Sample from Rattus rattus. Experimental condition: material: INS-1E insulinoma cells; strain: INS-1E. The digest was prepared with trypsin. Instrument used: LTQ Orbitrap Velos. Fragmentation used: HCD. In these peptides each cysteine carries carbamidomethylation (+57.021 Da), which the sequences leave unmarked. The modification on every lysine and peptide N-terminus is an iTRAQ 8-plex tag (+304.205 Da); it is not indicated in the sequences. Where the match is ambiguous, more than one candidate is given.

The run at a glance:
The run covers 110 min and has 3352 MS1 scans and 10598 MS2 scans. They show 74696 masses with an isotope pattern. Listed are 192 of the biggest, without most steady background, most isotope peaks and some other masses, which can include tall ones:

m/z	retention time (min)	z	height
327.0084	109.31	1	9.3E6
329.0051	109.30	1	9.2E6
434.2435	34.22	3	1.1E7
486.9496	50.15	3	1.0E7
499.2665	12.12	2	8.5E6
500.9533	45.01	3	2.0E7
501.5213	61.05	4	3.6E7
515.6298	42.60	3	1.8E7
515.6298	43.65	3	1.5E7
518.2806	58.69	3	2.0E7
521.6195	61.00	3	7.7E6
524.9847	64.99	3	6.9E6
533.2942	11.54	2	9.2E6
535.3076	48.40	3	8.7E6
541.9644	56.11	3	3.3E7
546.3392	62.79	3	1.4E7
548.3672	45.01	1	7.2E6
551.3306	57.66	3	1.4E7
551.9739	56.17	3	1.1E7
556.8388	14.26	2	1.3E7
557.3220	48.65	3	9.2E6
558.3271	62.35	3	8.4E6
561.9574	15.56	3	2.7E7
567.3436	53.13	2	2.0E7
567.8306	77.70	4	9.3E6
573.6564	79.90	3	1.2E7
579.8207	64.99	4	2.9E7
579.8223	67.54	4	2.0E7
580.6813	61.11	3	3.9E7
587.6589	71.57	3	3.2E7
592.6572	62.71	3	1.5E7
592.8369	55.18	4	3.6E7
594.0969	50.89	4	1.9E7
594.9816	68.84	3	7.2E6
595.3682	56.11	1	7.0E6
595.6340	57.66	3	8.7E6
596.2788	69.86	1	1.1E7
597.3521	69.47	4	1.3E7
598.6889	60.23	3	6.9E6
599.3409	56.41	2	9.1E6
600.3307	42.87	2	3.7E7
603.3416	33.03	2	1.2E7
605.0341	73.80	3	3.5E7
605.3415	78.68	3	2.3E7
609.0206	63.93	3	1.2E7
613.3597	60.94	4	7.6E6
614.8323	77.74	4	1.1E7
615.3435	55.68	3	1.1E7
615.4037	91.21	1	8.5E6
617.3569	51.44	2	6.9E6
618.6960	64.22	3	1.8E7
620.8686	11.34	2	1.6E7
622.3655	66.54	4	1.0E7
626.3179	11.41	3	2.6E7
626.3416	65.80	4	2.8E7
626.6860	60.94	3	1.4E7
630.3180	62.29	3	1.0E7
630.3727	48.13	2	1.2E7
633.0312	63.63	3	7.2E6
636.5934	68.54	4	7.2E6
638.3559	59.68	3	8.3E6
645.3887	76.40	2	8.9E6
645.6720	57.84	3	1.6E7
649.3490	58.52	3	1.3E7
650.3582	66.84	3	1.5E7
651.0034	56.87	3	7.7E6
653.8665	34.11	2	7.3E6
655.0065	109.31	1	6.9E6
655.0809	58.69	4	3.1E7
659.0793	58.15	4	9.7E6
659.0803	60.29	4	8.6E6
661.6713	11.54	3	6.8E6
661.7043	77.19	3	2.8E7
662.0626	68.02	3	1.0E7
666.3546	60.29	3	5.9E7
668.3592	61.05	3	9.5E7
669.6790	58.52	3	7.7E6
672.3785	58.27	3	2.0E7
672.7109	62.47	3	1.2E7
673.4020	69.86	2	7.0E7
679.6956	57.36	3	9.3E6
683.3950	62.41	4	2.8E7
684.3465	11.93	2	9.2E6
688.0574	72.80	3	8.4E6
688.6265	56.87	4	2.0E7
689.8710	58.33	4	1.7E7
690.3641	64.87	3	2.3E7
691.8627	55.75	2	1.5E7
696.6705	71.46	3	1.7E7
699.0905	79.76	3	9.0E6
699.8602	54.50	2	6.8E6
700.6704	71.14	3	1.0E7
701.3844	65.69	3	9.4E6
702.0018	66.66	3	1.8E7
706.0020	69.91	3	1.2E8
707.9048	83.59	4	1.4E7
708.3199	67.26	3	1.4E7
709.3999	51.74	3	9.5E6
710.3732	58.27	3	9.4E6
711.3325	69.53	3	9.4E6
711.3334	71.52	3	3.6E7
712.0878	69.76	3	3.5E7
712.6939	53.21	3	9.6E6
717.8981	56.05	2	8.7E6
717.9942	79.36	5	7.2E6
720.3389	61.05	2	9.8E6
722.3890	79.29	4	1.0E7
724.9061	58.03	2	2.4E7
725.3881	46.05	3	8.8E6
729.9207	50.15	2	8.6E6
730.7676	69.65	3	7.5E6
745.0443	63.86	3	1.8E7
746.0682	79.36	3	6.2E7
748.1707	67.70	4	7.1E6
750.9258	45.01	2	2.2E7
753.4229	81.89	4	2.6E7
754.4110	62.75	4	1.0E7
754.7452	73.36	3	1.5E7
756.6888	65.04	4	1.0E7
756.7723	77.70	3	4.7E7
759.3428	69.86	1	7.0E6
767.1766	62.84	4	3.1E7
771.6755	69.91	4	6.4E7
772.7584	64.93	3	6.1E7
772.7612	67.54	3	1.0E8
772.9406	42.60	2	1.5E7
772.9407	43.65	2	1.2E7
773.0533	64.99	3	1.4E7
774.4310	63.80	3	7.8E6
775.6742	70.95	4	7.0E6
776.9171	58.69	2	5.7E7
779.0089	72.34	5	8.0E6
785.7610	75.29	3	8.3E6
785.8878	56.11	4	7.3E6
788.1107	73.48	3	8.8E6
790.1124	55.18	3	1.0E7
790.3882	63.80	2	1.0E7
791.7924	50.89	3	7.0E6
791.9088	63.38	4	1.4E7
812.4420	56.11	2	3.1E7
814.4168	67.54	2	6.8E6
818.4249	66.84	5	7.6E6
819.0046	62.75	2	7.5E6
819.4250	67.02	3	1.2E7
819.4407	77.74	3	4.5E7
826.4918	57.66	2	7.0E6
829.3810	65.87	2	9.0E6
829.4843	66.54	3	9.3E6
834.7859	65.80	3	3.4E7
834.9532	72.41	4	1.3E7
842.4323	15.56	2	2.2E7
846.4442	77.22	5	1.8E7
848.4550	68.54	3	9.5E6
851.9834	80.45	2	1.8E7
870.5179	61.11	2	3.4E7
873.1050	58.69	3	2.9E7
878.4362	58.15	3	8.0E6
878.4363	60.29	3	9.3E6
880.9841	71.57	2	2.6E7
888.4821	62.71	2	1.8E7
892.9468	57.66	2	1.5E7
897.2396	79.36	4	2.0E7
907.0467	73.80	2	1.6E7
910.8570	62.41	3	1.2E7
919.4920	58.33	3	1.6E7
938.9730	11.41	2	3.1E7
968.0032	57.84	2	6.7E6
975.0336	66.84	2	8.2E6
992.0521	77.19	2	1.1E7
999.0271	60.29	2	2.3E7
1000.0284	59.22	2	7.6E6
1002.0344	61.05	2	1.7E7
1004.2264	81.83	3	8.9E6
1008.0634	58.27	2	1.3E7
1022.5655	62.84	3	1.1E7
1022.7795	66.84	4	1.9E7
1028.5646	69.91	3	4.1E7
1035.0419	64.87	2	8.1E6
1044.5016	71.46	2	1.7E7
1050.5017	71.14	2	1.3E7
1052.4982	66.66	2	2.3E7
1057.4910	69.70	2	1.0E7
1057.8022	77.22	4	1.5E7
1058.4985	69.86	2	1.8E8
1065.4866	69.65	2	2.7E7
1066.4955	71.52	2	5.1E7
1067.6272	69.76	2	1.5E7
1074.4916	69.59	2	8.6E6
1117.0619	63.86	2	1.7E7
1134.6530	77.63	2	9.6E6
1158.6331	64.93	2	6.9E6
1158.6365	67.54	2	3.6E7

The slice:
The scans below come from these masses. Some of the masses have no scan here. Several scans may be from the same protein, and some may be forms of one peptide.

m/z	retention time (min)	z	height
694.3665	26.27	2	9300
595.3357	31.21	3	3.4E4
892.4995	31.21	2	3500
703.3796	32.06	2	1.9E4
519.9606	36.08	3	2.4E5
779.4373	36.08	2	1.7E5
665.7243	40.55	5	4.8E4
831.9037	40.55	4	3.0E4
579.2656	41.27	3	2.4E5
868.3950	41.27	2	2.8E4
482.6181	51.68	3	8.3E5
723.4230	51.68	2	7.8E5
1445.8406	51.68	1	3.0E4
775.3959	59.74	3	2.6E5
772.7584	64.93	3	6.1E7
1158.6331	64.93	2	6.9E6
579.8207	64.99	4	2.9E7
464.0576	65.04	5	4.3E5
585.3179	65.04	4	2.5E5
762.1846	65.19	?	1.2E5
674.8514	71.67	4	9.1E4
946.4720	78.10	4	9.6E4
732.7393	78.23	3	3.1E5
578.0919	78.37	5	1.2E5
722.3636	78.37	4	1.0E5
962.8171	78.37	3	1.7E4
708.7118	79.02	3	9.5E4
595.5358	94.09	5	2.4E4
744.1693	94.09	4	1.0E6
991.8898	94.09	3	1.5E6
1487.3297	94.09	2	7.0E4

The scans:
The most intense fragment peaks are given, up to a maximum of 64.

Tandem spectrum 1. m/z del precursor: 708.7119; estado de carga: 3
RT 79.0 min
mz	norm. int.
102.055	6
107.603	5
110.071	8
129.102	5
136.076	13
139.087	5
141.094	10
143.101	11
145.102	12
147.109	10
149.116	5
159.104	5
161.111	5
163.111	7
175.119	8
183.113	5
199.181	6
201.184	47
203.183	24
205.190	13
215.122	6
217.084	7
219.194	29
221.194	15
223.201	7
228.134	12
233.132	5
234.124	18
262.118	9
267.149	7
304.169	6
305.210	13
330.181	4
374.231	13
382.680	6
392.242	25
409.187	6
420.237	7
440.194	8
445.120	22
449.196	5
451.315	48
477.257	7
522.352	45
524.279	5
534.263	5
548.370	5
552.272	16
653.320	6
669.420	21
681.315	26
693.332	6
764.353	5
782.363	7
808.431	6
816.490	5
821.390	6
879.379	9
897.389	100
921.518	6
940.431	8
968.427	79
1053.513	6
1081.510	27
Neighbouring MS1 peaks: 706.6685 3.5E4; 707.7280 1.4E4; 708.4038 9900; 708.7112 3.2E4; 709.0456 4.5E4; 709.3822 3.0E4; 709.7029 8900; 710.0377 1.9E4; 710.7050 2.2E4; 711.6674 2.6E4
Interpretation: SCETDALINFFAK
Match probability: 99%
Next best: nothing close
Explained peaks: 451.315 = y1, 522.352 = y2, 669.420 = y3, 816.490 = y4, 392.242 = b1, 552.272 = b2, 681.315 = b3, 782.363 = b4, 897.389 = b5, 968.427 = b6, 1081.510 = b7, 534.263 = b2-H2O, 764.353 = b4-H2O, 879.379 = b5-H2O, 524.279 = a2, 653.320 = a3, 940.431 = a6, 1053.513 = a7, 217.084 = internal-TD, 228.134 = internal-IN, 234.124 = internal-NF-CO, 262.118 = internal-NF, 409.187 = internal-NFF, 102.055 = Imm-E, 305.210 = whole tag

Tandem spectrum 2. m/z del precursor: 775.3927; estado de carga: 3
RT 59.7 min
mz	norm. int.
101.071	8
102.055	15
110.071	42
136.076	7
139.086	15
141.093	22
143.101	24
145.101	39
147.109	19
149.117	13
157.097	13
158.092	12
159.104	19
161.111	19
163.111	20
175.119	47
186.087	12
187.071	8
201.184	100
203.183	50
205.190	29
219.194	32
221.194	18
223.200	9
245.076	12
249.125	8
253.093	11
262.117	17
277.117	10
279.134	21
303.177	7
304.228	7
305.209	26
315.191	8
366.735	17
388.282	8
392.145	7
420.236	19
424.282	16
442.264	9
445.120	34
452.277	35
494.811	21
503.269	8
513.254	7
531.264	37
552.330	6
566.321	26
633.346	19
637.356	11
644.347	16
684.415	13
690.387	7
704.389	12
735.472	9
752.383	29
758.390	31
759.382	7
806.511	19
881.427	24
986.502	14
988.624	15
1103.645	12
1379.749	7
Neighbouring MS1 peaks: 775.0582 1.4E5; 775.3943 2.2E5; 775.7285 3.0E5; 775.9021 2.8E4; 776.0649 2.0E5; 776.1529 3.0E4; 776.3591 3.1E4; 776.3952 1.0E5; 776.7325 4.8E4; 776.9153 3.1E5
Interpretation: no peptide assigned

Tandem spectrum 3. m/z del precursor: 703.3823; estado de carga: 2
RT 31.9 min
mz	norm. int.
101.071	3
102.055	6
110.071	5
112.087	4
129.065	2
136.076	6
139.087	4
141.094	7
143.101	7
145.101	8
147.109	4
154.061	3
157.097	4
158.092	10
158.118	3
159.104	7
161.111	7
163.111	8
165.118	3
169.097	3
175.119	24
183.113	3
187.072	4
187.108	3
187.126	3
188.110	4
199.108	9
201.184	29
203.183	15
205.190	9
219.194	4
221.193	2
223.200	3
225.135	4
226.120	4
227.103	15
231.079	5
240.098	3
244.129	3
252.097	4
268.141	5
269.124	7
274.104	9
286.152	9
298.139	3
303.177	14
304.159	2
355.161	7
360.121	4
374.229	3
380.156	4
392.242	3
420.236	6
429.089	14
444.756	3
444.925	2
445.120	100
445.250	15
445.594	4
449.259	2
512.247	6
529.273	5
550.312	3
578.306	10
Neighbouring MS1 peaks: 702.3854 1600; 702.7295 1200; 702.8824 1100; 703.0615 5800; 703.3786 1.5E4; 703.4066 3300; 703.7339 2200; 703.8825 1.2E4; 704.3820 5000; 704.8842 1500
Interpretation: SGEVSLPEQR
Match probability: 99%
Next best: nothing close
Explained peaks: 175.119 = y1, 303.177 = y2, 529.273 = y4, 392.242 = b1, 449.259 = b2, 578.306 = b3, 158.092 = y1-NH3, 286.152 = y2-NH3, 512.247 = y4-NH3, 550.312 = a3, 101.071 = Imm-Q, 102.055 = Imm-E, 112.087 = Imm-R-NH3

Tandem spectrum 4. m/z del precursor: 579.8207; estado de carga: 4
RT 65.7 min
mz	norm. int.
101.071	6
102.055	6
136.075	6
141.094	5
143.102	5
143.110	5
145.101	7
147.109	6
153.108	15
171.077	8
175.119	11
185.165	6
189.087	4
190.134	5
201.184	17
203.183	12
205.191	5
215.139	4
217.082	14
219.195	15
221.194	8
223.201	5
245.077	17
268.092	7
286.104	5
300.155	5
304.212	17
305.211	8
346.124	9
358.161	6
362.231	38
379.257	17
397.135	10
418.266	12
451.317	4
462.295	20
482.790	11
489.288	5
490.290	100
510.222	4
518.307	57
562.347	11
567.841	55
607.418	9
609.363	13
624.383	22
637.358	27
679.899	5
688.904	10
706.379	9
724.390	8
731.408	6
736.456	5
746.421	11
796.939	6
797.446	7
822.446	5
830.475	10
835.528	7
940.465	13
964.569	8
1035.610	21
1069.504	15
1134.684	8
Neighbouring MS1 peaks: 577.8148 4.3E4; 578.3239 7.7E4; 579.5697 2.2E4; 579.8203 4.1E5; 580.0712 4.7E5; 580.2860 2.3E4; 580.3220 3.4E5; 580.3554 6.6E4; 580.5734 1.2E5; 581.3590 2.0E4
Interpretation: GQFSTDELVAEVEKR
Match probability: 99%
Next best: nothing close
Explained peaks: 175.119 = y1, 607.418 = y2, 304.212 = y2++, 736.456 = y3, 835.528 = y4, 418.266 = y4++, 964.569 = y5, 482.790 = y5++, 1035.610 = y6, 518.307 = y6++, 1134.684 = y7, 567.841 = y7++, 624.383 = y8++, 688.904 = y9++, 746.421 = y10++, 796.939 = y11++, 362.231 = b1, 490.290 = b2, 637.358 = b3, 724.390 = b4, 940.465 = b6, 1069.504 = b7, 679.899 = y9-H2O++, 706.379 = b4-H2O, 462.295 = a2, 609.363 = a3, 171.077 = internal-ST-H2O, 189.087 = internal-ST, 217.082 = internal-TD, 245.077 = internal-DE, 300.155 = internal-VAE, 346.124 = internal-TDE, 358.161 = internal-DEL, 562.347 = internal-EK, 101.071 = Imm-Q, 102.055 = Imm-E, 305.211 = whole tag, 797.446 = y11++ iso1

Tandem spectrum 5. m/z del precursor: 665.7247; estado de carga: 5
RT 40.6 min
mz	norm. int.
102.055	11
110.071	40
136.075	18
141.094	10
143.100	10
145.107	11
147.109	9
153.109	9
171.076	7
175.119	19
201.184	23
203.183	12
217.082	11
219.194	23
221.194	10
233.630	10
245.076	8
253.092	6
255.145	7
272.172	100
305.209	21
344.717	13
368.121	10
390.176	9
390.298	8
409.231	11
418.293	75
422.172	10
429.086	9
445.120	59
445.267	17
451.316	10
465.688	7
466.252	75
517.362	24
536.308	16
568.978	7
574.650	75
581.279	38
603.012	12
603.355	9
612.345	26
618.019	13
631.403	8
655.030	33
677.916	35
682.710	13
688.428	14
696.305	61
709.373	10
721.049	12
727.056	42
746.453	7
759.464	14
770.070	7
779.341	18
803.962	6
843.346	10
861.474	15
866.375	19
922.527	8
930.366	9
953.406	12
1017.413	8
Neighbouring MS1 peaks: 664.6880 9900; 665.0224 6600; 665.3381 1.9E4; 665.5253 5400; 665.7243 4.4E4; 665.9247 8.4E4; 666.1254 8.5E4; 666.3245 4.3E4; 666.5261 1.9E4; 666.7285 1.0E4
Interpretation: IVNGAYKHDDLQTDESSM(ox)DDGHPR
Match probability: 99%
Next best: nothing close
Explained peaks: 175.119 = y1, 272.172 = y2, 409.231 = y3, 466.252 = y4, 233.630 = y4++, 581.279 = y5, 696.305 = y6, 843.346 = y7, 422.172 = y7++, 930.366 = y8, 465.688 = y8++, 1017.413 = y9, 418.293 = b1, 517.362 = b2, 631.403 = b3, 688.428 = b4, 759.464 = b5, 922.527 = b6, 677.916 = b7++, 746.453 = b8++, 803.962 = b9++, 536.308 = b9+++, 861.474 = b10++, 574.650 = b10+++, 612.345 = b11+++, 655.030 = b12+++, 727.056 = b14+++, 770.070 = b15+++, 255.145 = y2-NH3, 779.341 = y7-CH4SO, 390.176 = y7-CH4SO++, 866.375 = y8-CH4SO, 953.406 = y9-CH4SO, 390.298 = a1, 217.082 = internal-TD, 245.076 = internal-DE, 253.092 = internal-HD, 368.121 = internal-HDD, 102.055 = Imm-E, 110.071 = Imm-H, 136.075 = Imm-Y, 305.209 = whole tag

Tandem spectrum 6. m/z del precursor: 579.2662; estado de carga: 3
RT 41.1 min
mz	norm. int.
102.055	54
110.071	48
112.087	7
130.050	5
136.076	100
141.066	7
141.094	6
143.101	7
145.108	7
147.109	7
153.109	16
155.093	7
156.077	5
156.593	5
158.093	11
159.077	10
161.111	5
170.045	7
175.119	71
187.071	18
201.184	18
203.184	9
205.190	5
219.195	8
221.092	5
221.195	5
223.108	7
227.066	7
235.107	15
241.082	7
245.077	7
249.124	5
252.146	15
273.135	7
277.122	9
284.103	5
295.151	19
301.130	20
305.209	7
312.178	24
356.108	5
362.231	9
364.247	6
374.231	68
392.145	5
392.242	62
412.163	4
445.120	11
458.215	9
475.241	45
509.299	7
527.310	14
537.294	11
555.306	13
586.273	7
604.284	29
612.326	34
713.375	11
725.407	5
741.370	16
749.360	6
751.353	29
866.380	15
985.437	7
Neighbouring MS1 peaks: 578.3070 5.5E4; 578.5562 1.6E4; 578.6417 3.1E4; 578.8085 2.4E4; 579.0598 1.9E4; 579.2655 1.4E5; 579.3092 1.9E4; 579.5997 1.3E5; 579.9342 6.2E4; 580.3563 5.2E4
Interpretation: SYGEEDFEYHR
Match probability: 99%
Next best: nothing close
Explained peaks: 175.119 = y1, 312.178 = y2, 156.593 = y2++, 475.241 = y3, 604.284 = y4, 751.353 = y5, 866.380 = y6, 392.242 = b1, 555.306 = b2, 612.326 = b3, 741.370 = b4, 985.437 = b6, 158.093 = y1-NH3, 295.151 = y2-NH3, 458.215 = y3-NH3, 586.273 = y4-H2O, 537.294 = b2-H2O, 364.247 = a1, 527.310 = a2, 713.375 = a4, 159.077 = internal-GE-CO, 187.071 = internal-GE, 221.092 = internal-YG, 227.066 = internal-ED-H2O, 245.077 = internal-ED, 249.124 = internal-FE-CO, 273.135 = internal-YH-CO, 277.122 = internal-FE, 301.130 = internal-YH, 392.145 = internal-EDF, 102.055 = Imm-E, 110.071 = Imm-H, 112.087 = Imm-R-NH3, 136.076 = Imm-Y, 305.209 = whole tag

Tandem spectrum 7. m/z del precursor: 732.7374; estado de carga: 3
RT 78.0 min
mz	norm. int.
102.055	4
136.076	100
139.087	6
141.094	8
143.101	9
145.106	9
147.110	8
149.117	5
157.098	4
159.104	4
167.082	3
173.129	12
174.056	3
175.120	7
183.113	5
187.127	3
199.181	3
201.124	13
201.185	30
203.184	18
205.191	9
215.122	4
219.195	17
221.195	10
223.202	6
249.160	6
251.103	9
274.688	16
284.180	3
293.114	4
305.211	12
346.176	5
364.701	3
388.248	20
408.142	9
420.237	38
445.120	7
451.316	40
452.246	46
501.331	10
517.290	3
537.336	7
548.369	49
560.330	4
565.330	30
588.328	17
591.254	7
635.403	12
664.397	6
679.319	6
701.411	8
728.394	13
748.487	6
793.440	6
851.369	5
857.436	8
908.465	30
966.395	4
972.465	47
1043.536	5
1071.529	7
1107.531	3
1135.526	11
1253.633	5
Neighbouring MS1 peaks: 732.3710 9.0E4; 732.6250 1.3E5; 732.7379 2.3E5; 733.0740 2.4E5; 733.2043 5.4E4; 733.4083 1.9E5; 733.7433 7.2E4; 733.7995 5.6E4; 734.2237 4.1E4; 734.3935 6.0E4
Interpretation: M(ox)IYEDYISILSPK
Match probability: 99%
Next best: nothing close
Explained peaks: 451.316 = y1, 548.369 = y2, 274.688 = y2++, 635.403 = y3, 748.487 = y4, 452.246 = b1, 565.330 = b2, 728.394 = b3, 857.436 = b4, 972.465 = b5, 1135.526 = b6, 501.331 = b2-CH4SO, 664.397 = b3-CH4SO, 793.440 = b4-CH4SO, 908.465 = b5-CH4SO, 1071.529 = b6-CH4SO, 537.336 = a2, 1107.531 = a6, 173.129 = internal-IS-CO, 183.113 = internal-IS-H2O, 201.124 = internal-IS, 293.114 = internal-YE, 408.142 = internal-YED, 102.055 = Imm-E, 136.076 = Imm-Y, 305.211 = whole tag

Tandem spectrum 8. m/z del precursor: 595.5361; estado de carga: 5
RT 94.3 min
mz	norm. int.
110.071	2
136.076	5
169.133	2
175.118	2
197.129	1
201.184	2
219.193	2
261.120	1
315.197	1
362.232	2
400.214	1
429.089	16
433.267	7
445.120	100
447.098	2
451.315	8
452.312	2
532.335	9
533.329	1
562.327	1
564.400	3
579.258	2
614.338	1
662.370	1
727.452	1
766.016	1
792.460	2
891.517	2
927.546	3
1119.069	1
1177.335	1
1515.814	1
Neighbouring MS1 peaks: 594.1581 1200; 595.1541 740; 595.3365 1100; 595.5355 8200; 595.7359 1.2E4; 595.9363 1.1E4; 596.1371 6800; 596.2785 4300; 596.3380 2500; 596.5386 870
Interpretation: GAVPYVQAFDSLLANPVAEYLK
Match probability: 90%
Next best: nothing close
Explained peaks: 451.315 = y1, 564.400 = y2, 727.452 = y3, 927.546 = y5, 562.327 = y7++, 362.232 = b1, 433.267 = b2, 532.335 = b3, 792.460 = b5, 891.517 = b6, 136.076 = Imm-Y, 452.312 = y1 iso1

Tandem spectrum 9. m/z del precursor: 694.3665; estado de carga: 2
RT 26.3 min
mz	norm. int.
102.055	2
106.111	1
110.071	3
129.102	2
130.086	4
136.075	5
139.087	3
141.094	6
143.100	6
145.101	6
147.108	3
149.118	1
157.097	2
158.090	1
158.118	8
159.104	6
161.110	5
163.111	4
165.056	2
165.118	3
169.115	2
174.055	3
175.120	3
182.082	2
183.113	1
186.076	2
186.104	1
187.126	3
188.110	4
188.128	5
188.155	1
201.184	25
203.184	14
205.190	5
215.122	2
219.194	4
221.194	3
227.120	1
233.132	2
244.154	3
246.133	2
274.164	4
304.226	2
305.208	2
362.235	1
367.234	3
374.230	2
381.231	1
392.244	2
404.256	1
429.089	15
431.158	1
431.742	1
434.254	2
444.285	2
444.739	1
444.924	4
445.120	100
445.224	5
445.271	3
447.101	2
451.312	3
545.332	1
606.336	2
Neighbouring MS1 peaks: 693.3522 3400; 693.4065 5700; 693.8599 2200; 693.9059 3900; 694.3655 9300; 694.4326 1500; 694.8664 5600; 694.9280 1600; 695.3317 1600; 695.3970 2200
Interpretation: no confident match

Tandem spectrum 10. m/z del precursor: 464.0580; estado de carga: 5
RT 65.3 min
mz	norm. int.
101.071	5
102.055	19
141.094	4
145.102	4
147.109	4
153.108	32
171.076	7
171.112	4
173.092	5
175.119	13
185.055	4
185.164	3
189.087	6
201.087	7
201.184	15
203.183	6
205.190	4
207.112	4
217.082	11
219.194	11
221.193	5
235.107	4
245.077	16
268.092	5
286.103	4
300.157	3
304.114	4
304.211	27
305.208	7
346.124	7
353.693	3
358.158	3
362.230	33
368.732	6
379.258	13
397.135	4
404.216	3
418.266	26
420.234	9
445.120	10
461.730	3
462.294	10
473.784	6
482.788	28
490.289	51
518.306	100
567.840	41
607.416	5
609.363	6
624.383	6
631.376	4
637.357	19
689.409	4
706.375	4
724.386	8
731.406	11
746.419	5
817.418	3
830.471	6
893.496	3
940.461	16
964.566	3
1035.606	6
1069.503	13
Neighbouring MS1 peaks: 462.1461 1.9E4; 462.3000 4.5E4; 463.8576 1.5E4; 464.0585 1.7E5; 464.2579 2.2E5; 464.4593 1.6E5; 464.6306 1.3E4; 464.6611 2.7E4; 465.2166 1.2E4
The same neutral mass as scan 4, in a different charge state and at about the same time. Shared peaks include scan 4's y4++, y5, y5++, y6, y6++, y7++, y8++ and y10++.
Interpretation: GQFSTDELVAEVEKR
Match probability: 99%
Next best: nothing close
Explained peaks: 175.119 = y1, 607.416 = y2, 304.211 = y2++, 368.732 = y3++, 418.266 = y4++, 964.566 = y5, 482.788 = y5++, 1035.606 = y6, 518.306 = y6++, 567.840 = y7++, 624.383 = y8++, 746.419 = y10++, 362.230 = b1, 490.289 = b2, 637.357 = b3, 724.386 = b4, 940.461 = b6, 1069.503 = b7, 473.784 = y5-H2O++, 706.375 = b4-H2O, 462.294 = a2, 609.363 = a3, 171.076 = internal-ST-H2O, 171.112 = internal-VA, 173.092 = internal-AE-CO, 189.087 = internal-ST, 201.087 = internal-AE, 207.112 = internal-FS-CO, 217.082 = internal-TD, 235.107 = internal-FS, 245.077 = internal-DE, 286.103 = internal-STD-H2O, 300.157 = internal-VAE, 304.114 = internal-STD, 346.124 = internal-TDE, 358.158 = internal-DEL, 101.071 = Imm-Q, 102.055 = Imm-E, 305.208 = whole tag

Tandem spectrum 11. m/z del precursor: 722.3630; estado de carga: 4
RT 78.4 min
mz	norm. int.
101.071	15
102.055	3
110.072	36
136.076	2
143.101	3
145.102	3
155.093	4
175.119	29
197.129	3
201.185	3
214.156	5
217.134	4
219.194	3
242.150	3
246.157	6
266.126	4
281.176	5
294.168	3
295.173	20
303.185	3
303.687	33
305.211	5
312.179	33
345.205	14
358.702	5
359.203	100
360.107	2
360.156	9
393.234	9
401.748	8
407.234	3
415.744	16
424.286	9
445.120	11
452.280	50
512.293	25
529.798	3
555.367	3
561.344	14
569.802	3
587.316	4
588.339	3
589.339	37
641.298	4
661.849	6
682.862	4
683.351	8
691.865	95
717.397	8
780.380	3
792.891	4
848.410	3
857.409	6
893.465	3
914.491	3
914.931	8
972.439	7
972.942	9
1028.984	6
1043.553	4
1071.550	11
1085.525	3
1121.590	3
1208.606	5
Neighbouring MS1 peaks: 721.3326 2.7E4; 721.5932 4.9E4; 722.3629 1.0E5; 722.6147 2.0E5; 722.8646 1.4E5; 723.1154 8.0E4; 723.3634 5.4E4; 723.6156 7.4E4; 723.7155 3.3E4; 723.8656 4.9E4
Interpretation: FHQLLDDESDPFDILREAEHR
Match probability: 99%
Next best: nothing close
Explained peaks: 175.119 = y1, 312.179 = y2, 641.298 = y5, 512.293 = y8++, 569.802 = y9++, 691.865 = y11++, 792.891 = y13++, 857.409 = y14++, 914.931 = y15++, 972.439 = y16++, 1028.984 = y17++, 1085.525 = y18++, 452.280 = b1, 589.339 = b2, 295.173 = b2++, 717.397 = b3, 359.203 = b3++, 415.744 = b4++, 529.798 = b6++, 587.316 = b7++, 294.168 = y2-H2O, 780.380 = y6-NH3, 893.465 = y7-NH3, 682.862 = y11-H2O++, 683.351 = y11-NH3++, 848.410 = y14-H2O++, 407.234 = b4-NH3++, 424.286 = a1, 561.344 = a2, 214.156 = internal-QL-CO, 242.150 = internal-QL, 266.126 = internal-HQ, 360.107 = internal-DDE, 360.156 = internal-DPF, 101.071 = Imm-Q, 102.055 = Imm-E, 110.072 = Imm-H, 305.211 = whole tag, 972.942 = y16++ iso1

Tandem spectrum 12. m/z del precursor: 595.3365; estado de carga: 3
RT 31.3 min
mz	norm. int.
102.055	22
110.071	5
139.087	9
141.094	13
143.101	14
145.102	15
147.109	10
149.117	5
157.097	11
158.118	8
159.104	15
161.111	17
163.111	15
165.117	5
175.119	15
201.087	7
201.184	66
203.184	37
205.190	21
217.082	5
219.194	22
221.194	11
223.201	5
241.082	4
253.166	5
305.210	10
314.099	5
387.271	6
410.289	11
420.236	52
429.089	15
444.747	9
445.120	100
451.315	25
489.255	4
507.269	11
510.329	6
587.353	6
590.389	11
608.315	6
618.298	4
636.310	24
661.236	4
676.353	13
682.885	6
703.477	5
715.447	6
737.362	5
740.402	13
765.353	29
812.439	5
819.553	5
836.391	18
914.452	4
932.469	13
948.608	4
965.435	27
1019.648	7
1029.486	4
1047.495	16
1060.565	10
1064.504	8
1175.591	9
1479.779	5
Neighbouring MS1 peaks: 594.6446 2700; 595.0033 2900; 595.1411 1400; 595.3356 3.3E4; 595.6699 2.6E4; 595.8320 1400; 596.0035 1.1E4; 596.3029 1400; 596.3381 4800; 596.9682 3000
Interpretation: DSEEAEVIRK
Match probability: 99%
Next best: nothing close
Explained peaks: 451.315 = y1, 410.289 = y4++, 948.608 = y5, 1019.648 = y6, 510.329 = y6++, 682.885 = y9++, 420.236 = b1, 507.269 = b2, 636.310 = b3, 765.353 = b4, 836.391 = b5, 965.435 = b6, 1064.504 = b7, 590.389 = y2-NH3, 703.477 = y3-NH3, 489.255 = b2-H2O, 618.298 = b3-H2O, 608.315 = a3, 737.362 = a4, 102.055 = Imm-E, 305.210 = whole tag

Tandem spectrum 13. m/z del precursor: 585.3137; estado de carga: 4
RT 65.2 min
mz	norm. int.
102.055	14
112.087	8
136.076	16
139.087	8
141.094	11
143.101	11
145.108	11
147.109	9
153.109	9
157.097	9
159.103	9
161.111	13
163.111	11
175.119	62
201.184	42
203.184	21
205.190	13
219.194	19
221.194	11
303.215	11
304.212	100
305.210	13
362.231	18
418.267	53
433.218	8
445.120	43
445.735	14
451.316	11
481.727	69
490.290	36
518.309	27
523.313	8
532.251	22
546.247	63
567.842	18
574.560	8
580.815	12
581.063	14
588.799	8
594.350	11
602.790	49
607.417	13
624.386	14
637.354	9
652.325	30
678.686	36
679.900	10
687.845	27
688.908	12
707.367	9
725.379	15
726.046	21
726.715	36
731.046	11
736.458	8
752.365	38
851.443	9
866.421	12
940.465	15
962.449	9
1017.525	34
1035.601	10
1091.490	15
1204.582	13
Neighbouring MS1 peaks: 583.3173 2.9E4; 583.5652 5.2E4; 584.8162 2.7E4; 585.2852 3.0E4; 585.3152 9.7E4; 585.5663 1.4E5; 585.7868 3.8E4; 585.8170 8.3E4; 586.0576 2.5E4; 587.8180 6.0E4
Relative to scan 4, this peptide measures about 21.97 Da heavier. The peaks in common include scan 4's y2++, y3, y4++, y6, y6++, y7++, y8++ and y9++. Shifted by that mass: scan 4's b6 to 962.449, b7 to 1091.490.
Interpretation: GQFSTDELVAEVEKR, carrying a sodium ion in place of a proton (+21.982 Da) at an undetermined site
Match probability: 90%
Next best: nothing close
Explained peaks: 175.119 = y1, 607.417 = y2, 304.212 = y2++, 736.458 = y3, 418.267 = y4++, 1035.601 = y6, 518.309 = y6++, 567.842 = y7++, 624.386 = y8++, 688.908 = y9++, 851.443 = y12++, 362.231 = b1, 490.290 = b2, 637.354 = b3, 962.449 = b6, 1091.490 = b7, 1204.582 = b8, 679.900 = y9-H2O++, 707.367 = b4-NH3, 580.815 = prec-H2O++++, 581.063 = prec-NH3++++, 102.055 = Imm-E, 112.087 = Imm-R-NH3, 305.210 = whole tag

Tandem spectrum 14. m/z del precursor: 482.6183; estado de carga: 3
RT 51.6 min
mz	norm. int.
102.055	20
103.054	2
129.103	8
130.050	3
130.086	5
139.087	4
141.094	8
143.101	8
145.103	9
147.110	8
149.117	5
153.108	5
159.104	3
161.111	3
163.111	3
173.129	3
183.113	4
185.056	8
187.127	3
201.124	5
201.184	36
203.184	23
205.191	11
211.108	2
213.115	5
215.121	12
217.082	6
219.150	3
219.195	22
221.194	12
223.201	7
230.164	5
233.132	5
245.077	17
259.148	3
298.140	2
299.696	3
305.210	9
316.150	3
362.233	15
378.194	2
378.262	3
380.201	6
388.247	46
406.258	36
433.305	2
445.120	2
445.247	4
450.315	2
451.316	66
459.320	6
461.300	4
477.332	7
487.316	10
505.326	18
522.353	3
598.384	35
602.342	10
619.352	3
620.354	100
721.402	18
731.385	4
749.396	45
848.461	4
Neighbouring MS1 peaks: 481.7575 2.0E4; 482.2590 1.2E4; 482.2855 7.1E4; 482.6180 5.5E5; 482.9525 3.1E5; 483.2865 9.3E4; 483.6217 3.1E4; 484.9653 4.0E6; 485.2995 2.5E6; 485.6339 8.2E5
Interpretation: TVDEVFK
Match probability: 99%
Next best: nothing close
Explained peaks: 451.316 = y1, 598.384 = y2, 299.696 = y2++, 406.258 = b1, 505.326 = b2, 620.354 = b3, 749.396 = b4, 848.461 = b5, 433.305 = y1-H2O, 487.316 = b2-H2O, 602.342 = b3-H2O, 731.385 = b4-H2O, 378.262 = a1, 477.332 = a2, 721.402 = a4, 217.082 = internal-DE-CO, 245.077 = internal-DE, 102.055 = Imm-E, 305.210 = whole tag

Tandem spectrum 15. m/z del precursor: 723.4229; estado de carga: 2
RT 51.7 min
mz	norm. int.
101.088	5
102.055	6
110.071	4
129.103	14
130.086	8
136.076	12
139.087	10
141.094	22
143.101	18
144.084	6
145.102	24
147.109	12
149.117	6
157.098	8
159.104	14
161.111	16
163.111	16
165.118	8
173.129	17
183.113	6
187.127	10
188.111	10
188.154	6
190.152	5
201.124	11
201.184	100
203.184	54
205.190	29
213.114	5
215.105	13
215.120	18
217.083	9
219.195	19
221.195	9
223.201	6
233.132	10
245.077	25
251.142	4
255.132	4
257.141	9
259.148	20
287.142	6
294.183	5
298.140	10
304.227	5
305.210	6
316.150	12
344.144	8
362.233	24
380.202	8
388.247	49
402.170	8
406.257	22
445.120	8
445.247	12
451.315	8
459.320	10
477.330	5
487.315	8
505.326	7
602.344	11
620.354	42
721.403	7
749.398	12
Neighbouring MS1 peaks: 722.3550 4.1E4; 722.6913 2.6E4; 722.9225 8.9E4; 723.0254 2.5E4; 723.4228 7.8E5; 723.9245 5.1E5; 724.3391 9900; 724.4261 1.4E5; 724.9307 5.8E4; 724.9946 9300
Same neutral mass as scan 14, at another charge and at about the same time. Recurring here: scan 14's b1, b2, b3, b4 and y1.
Interpretation: TVDEVFK
Match probability: 90%
Next best: nothing close
Explained peaks: 451.315 = y1, 406.257 = b1, 505.326 = b2, 620.354 = b3, 749.398 = b4, 487.315 = b2-H2O, 602.344 = b3-H2O, 477.330 = a2, 721.403 = a4, 102.055 = Imm-E, 305.210 = whole tag

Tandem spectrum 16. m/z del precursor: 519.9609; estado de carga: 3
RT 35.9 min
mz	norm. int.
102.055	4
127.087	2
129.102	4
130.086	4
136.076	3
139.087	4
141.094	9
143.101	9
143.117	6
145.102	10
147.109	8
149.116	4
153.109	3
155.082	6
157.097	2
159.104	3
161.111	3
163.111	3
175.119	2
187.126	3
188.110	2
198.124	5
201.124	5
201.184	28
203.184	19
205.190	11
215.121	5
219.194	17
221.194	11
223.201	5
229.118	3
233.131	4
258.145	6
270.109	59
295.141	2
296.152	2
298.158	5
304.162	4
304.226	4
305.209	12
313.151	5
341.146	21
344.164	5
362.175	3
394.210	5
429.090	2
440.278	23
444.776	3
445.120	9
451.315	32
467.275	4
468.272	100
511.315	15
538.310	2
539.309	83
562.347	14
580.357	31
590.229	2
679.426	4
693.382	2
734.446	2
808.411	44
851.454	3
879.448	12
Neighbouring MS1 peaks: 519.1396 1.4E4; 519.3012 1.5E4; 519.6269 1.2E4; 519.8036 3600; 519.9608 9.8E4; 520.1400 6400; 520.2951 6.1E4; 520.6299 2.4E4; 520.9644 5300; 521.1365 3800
Interpretation: YAPGDAVEK
Match probability: 99%
Next best: nothing close
Explained peaks: 451.315 = y1, 580.357 = y2, 679.426 = y3, 468.272 = b1, 539.309 = b2, 693.382 = b4, 808.411 = b5, 879.448 = b6, 562.347 = y2-H2O, 440.278 = a1, 511.315 = a2, 851.454 = a6, 127.087 = internal-PG-CO, 155.082 = internal-PG, 201.124 = internal-VE-CO, 229.118 = internal-VE, 270.109 = internal-PGD, 341.146 = internal-APGD, 102.055 = Imm-E, 136.076 = Imm-Y, 305.209 = whole tag

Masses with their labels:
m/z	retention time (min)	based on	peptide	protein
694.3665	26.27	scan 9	not assigned	-
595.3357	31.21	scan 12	DSEEAEVIRK	Parp1
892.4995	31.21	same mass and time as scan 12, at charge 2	DSEEAEVIRK	Parp1
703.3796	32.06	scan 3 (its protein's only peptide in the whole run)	SGEVSLPEQR	Igsf5 (rests on one peptide)
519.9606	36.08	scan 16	YAPGDAVEK	Nat10
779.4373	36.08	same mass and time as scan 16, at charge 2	YAPGDAVEK	Nat10
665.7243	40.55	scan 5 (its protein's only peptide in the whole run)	IVNGAYKHDDLQTDESSM(ox)DDGHPR	Ranbp10 (rests on one peptide)
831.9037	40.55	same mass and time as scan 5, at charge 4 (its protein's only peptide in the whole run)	IVNGAYKHDDLQTDESSM(ox)DDGHPR	Ranbp10 (rests on one peptide)
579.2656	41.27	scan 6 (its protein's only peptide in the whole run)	SYGEEDFEYHR	Slc4a2 (rests on one peptide)
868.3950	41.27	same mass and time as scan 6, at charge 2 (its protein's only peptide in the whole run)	SYGEEDFEYHR	Slc4a2 (rests on one peptide)
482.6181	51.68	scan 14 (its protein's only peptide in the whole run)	TVDEVFK	Plcl2 (rests on one peptide)
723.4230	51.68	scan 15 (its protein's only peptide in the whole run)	TVDEVFK	Plcl2 (rests on one peptide)
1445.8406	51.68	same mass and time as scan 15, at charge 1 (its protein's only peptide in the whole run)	TVDEVFK	Plcl2 (rests on one peptide)
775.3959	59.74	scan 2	not assigned	-
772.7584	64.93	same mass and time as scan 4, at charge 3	GQFSTDELVAEVEKR	Cltc
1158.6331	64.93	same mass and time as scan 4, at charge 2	GQFSTDELVAEVEKR	Cltc
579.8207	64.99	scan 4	GQFSTDELVAEVEKR	Cltc
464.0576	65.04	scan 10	GQFSTDELVAEVEKR	Cltc
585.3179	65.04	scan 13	GQFSTDELVAEVEKR + a sodium ion in place of a proton (+21.982 Da) (site open)	Cltc
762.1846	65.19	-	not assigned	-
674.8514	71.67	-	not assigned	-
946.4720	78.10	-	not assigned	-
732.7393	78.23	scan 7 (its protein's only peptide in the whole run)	M(ox)IYEDYISILSPK	Rgs17 (rests on one peptide)
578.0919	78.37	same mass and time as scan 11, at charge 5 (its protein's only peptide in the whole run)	FHQLLDDESDPFDILREAEHR	Habp4 (rests on one peptide)
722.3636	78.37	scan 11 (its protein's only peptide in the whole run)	FHQLLDDESDPFDILREAEHR	Habp4 (rests on one peptide)
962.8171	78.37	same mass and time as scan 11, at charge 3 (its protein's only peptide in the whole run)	FHQLLDDESDPFDILREAEHR	Habp4 (rests on one peptide)
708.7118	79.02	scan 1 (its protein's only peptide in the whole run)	SCETDALINFFAK	SEC24 homolog D, COPII coat complex component (A0A8I6AII2) (rests on one peptide)
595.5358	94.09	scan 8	GAVPYVQAFDSLLANPVAEYLK	Cap1
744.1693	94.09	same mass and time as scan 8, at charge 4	GAVPYVQAFDSLLANPVAEYLK	Cap1
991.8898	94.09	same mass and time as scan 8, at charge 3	GAVPYVQAFDSLLANPVAEYLK	Cap1
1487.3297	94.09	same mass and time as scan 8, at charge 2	GAVPYVQAFDSLLANPVAEYLK	Cap1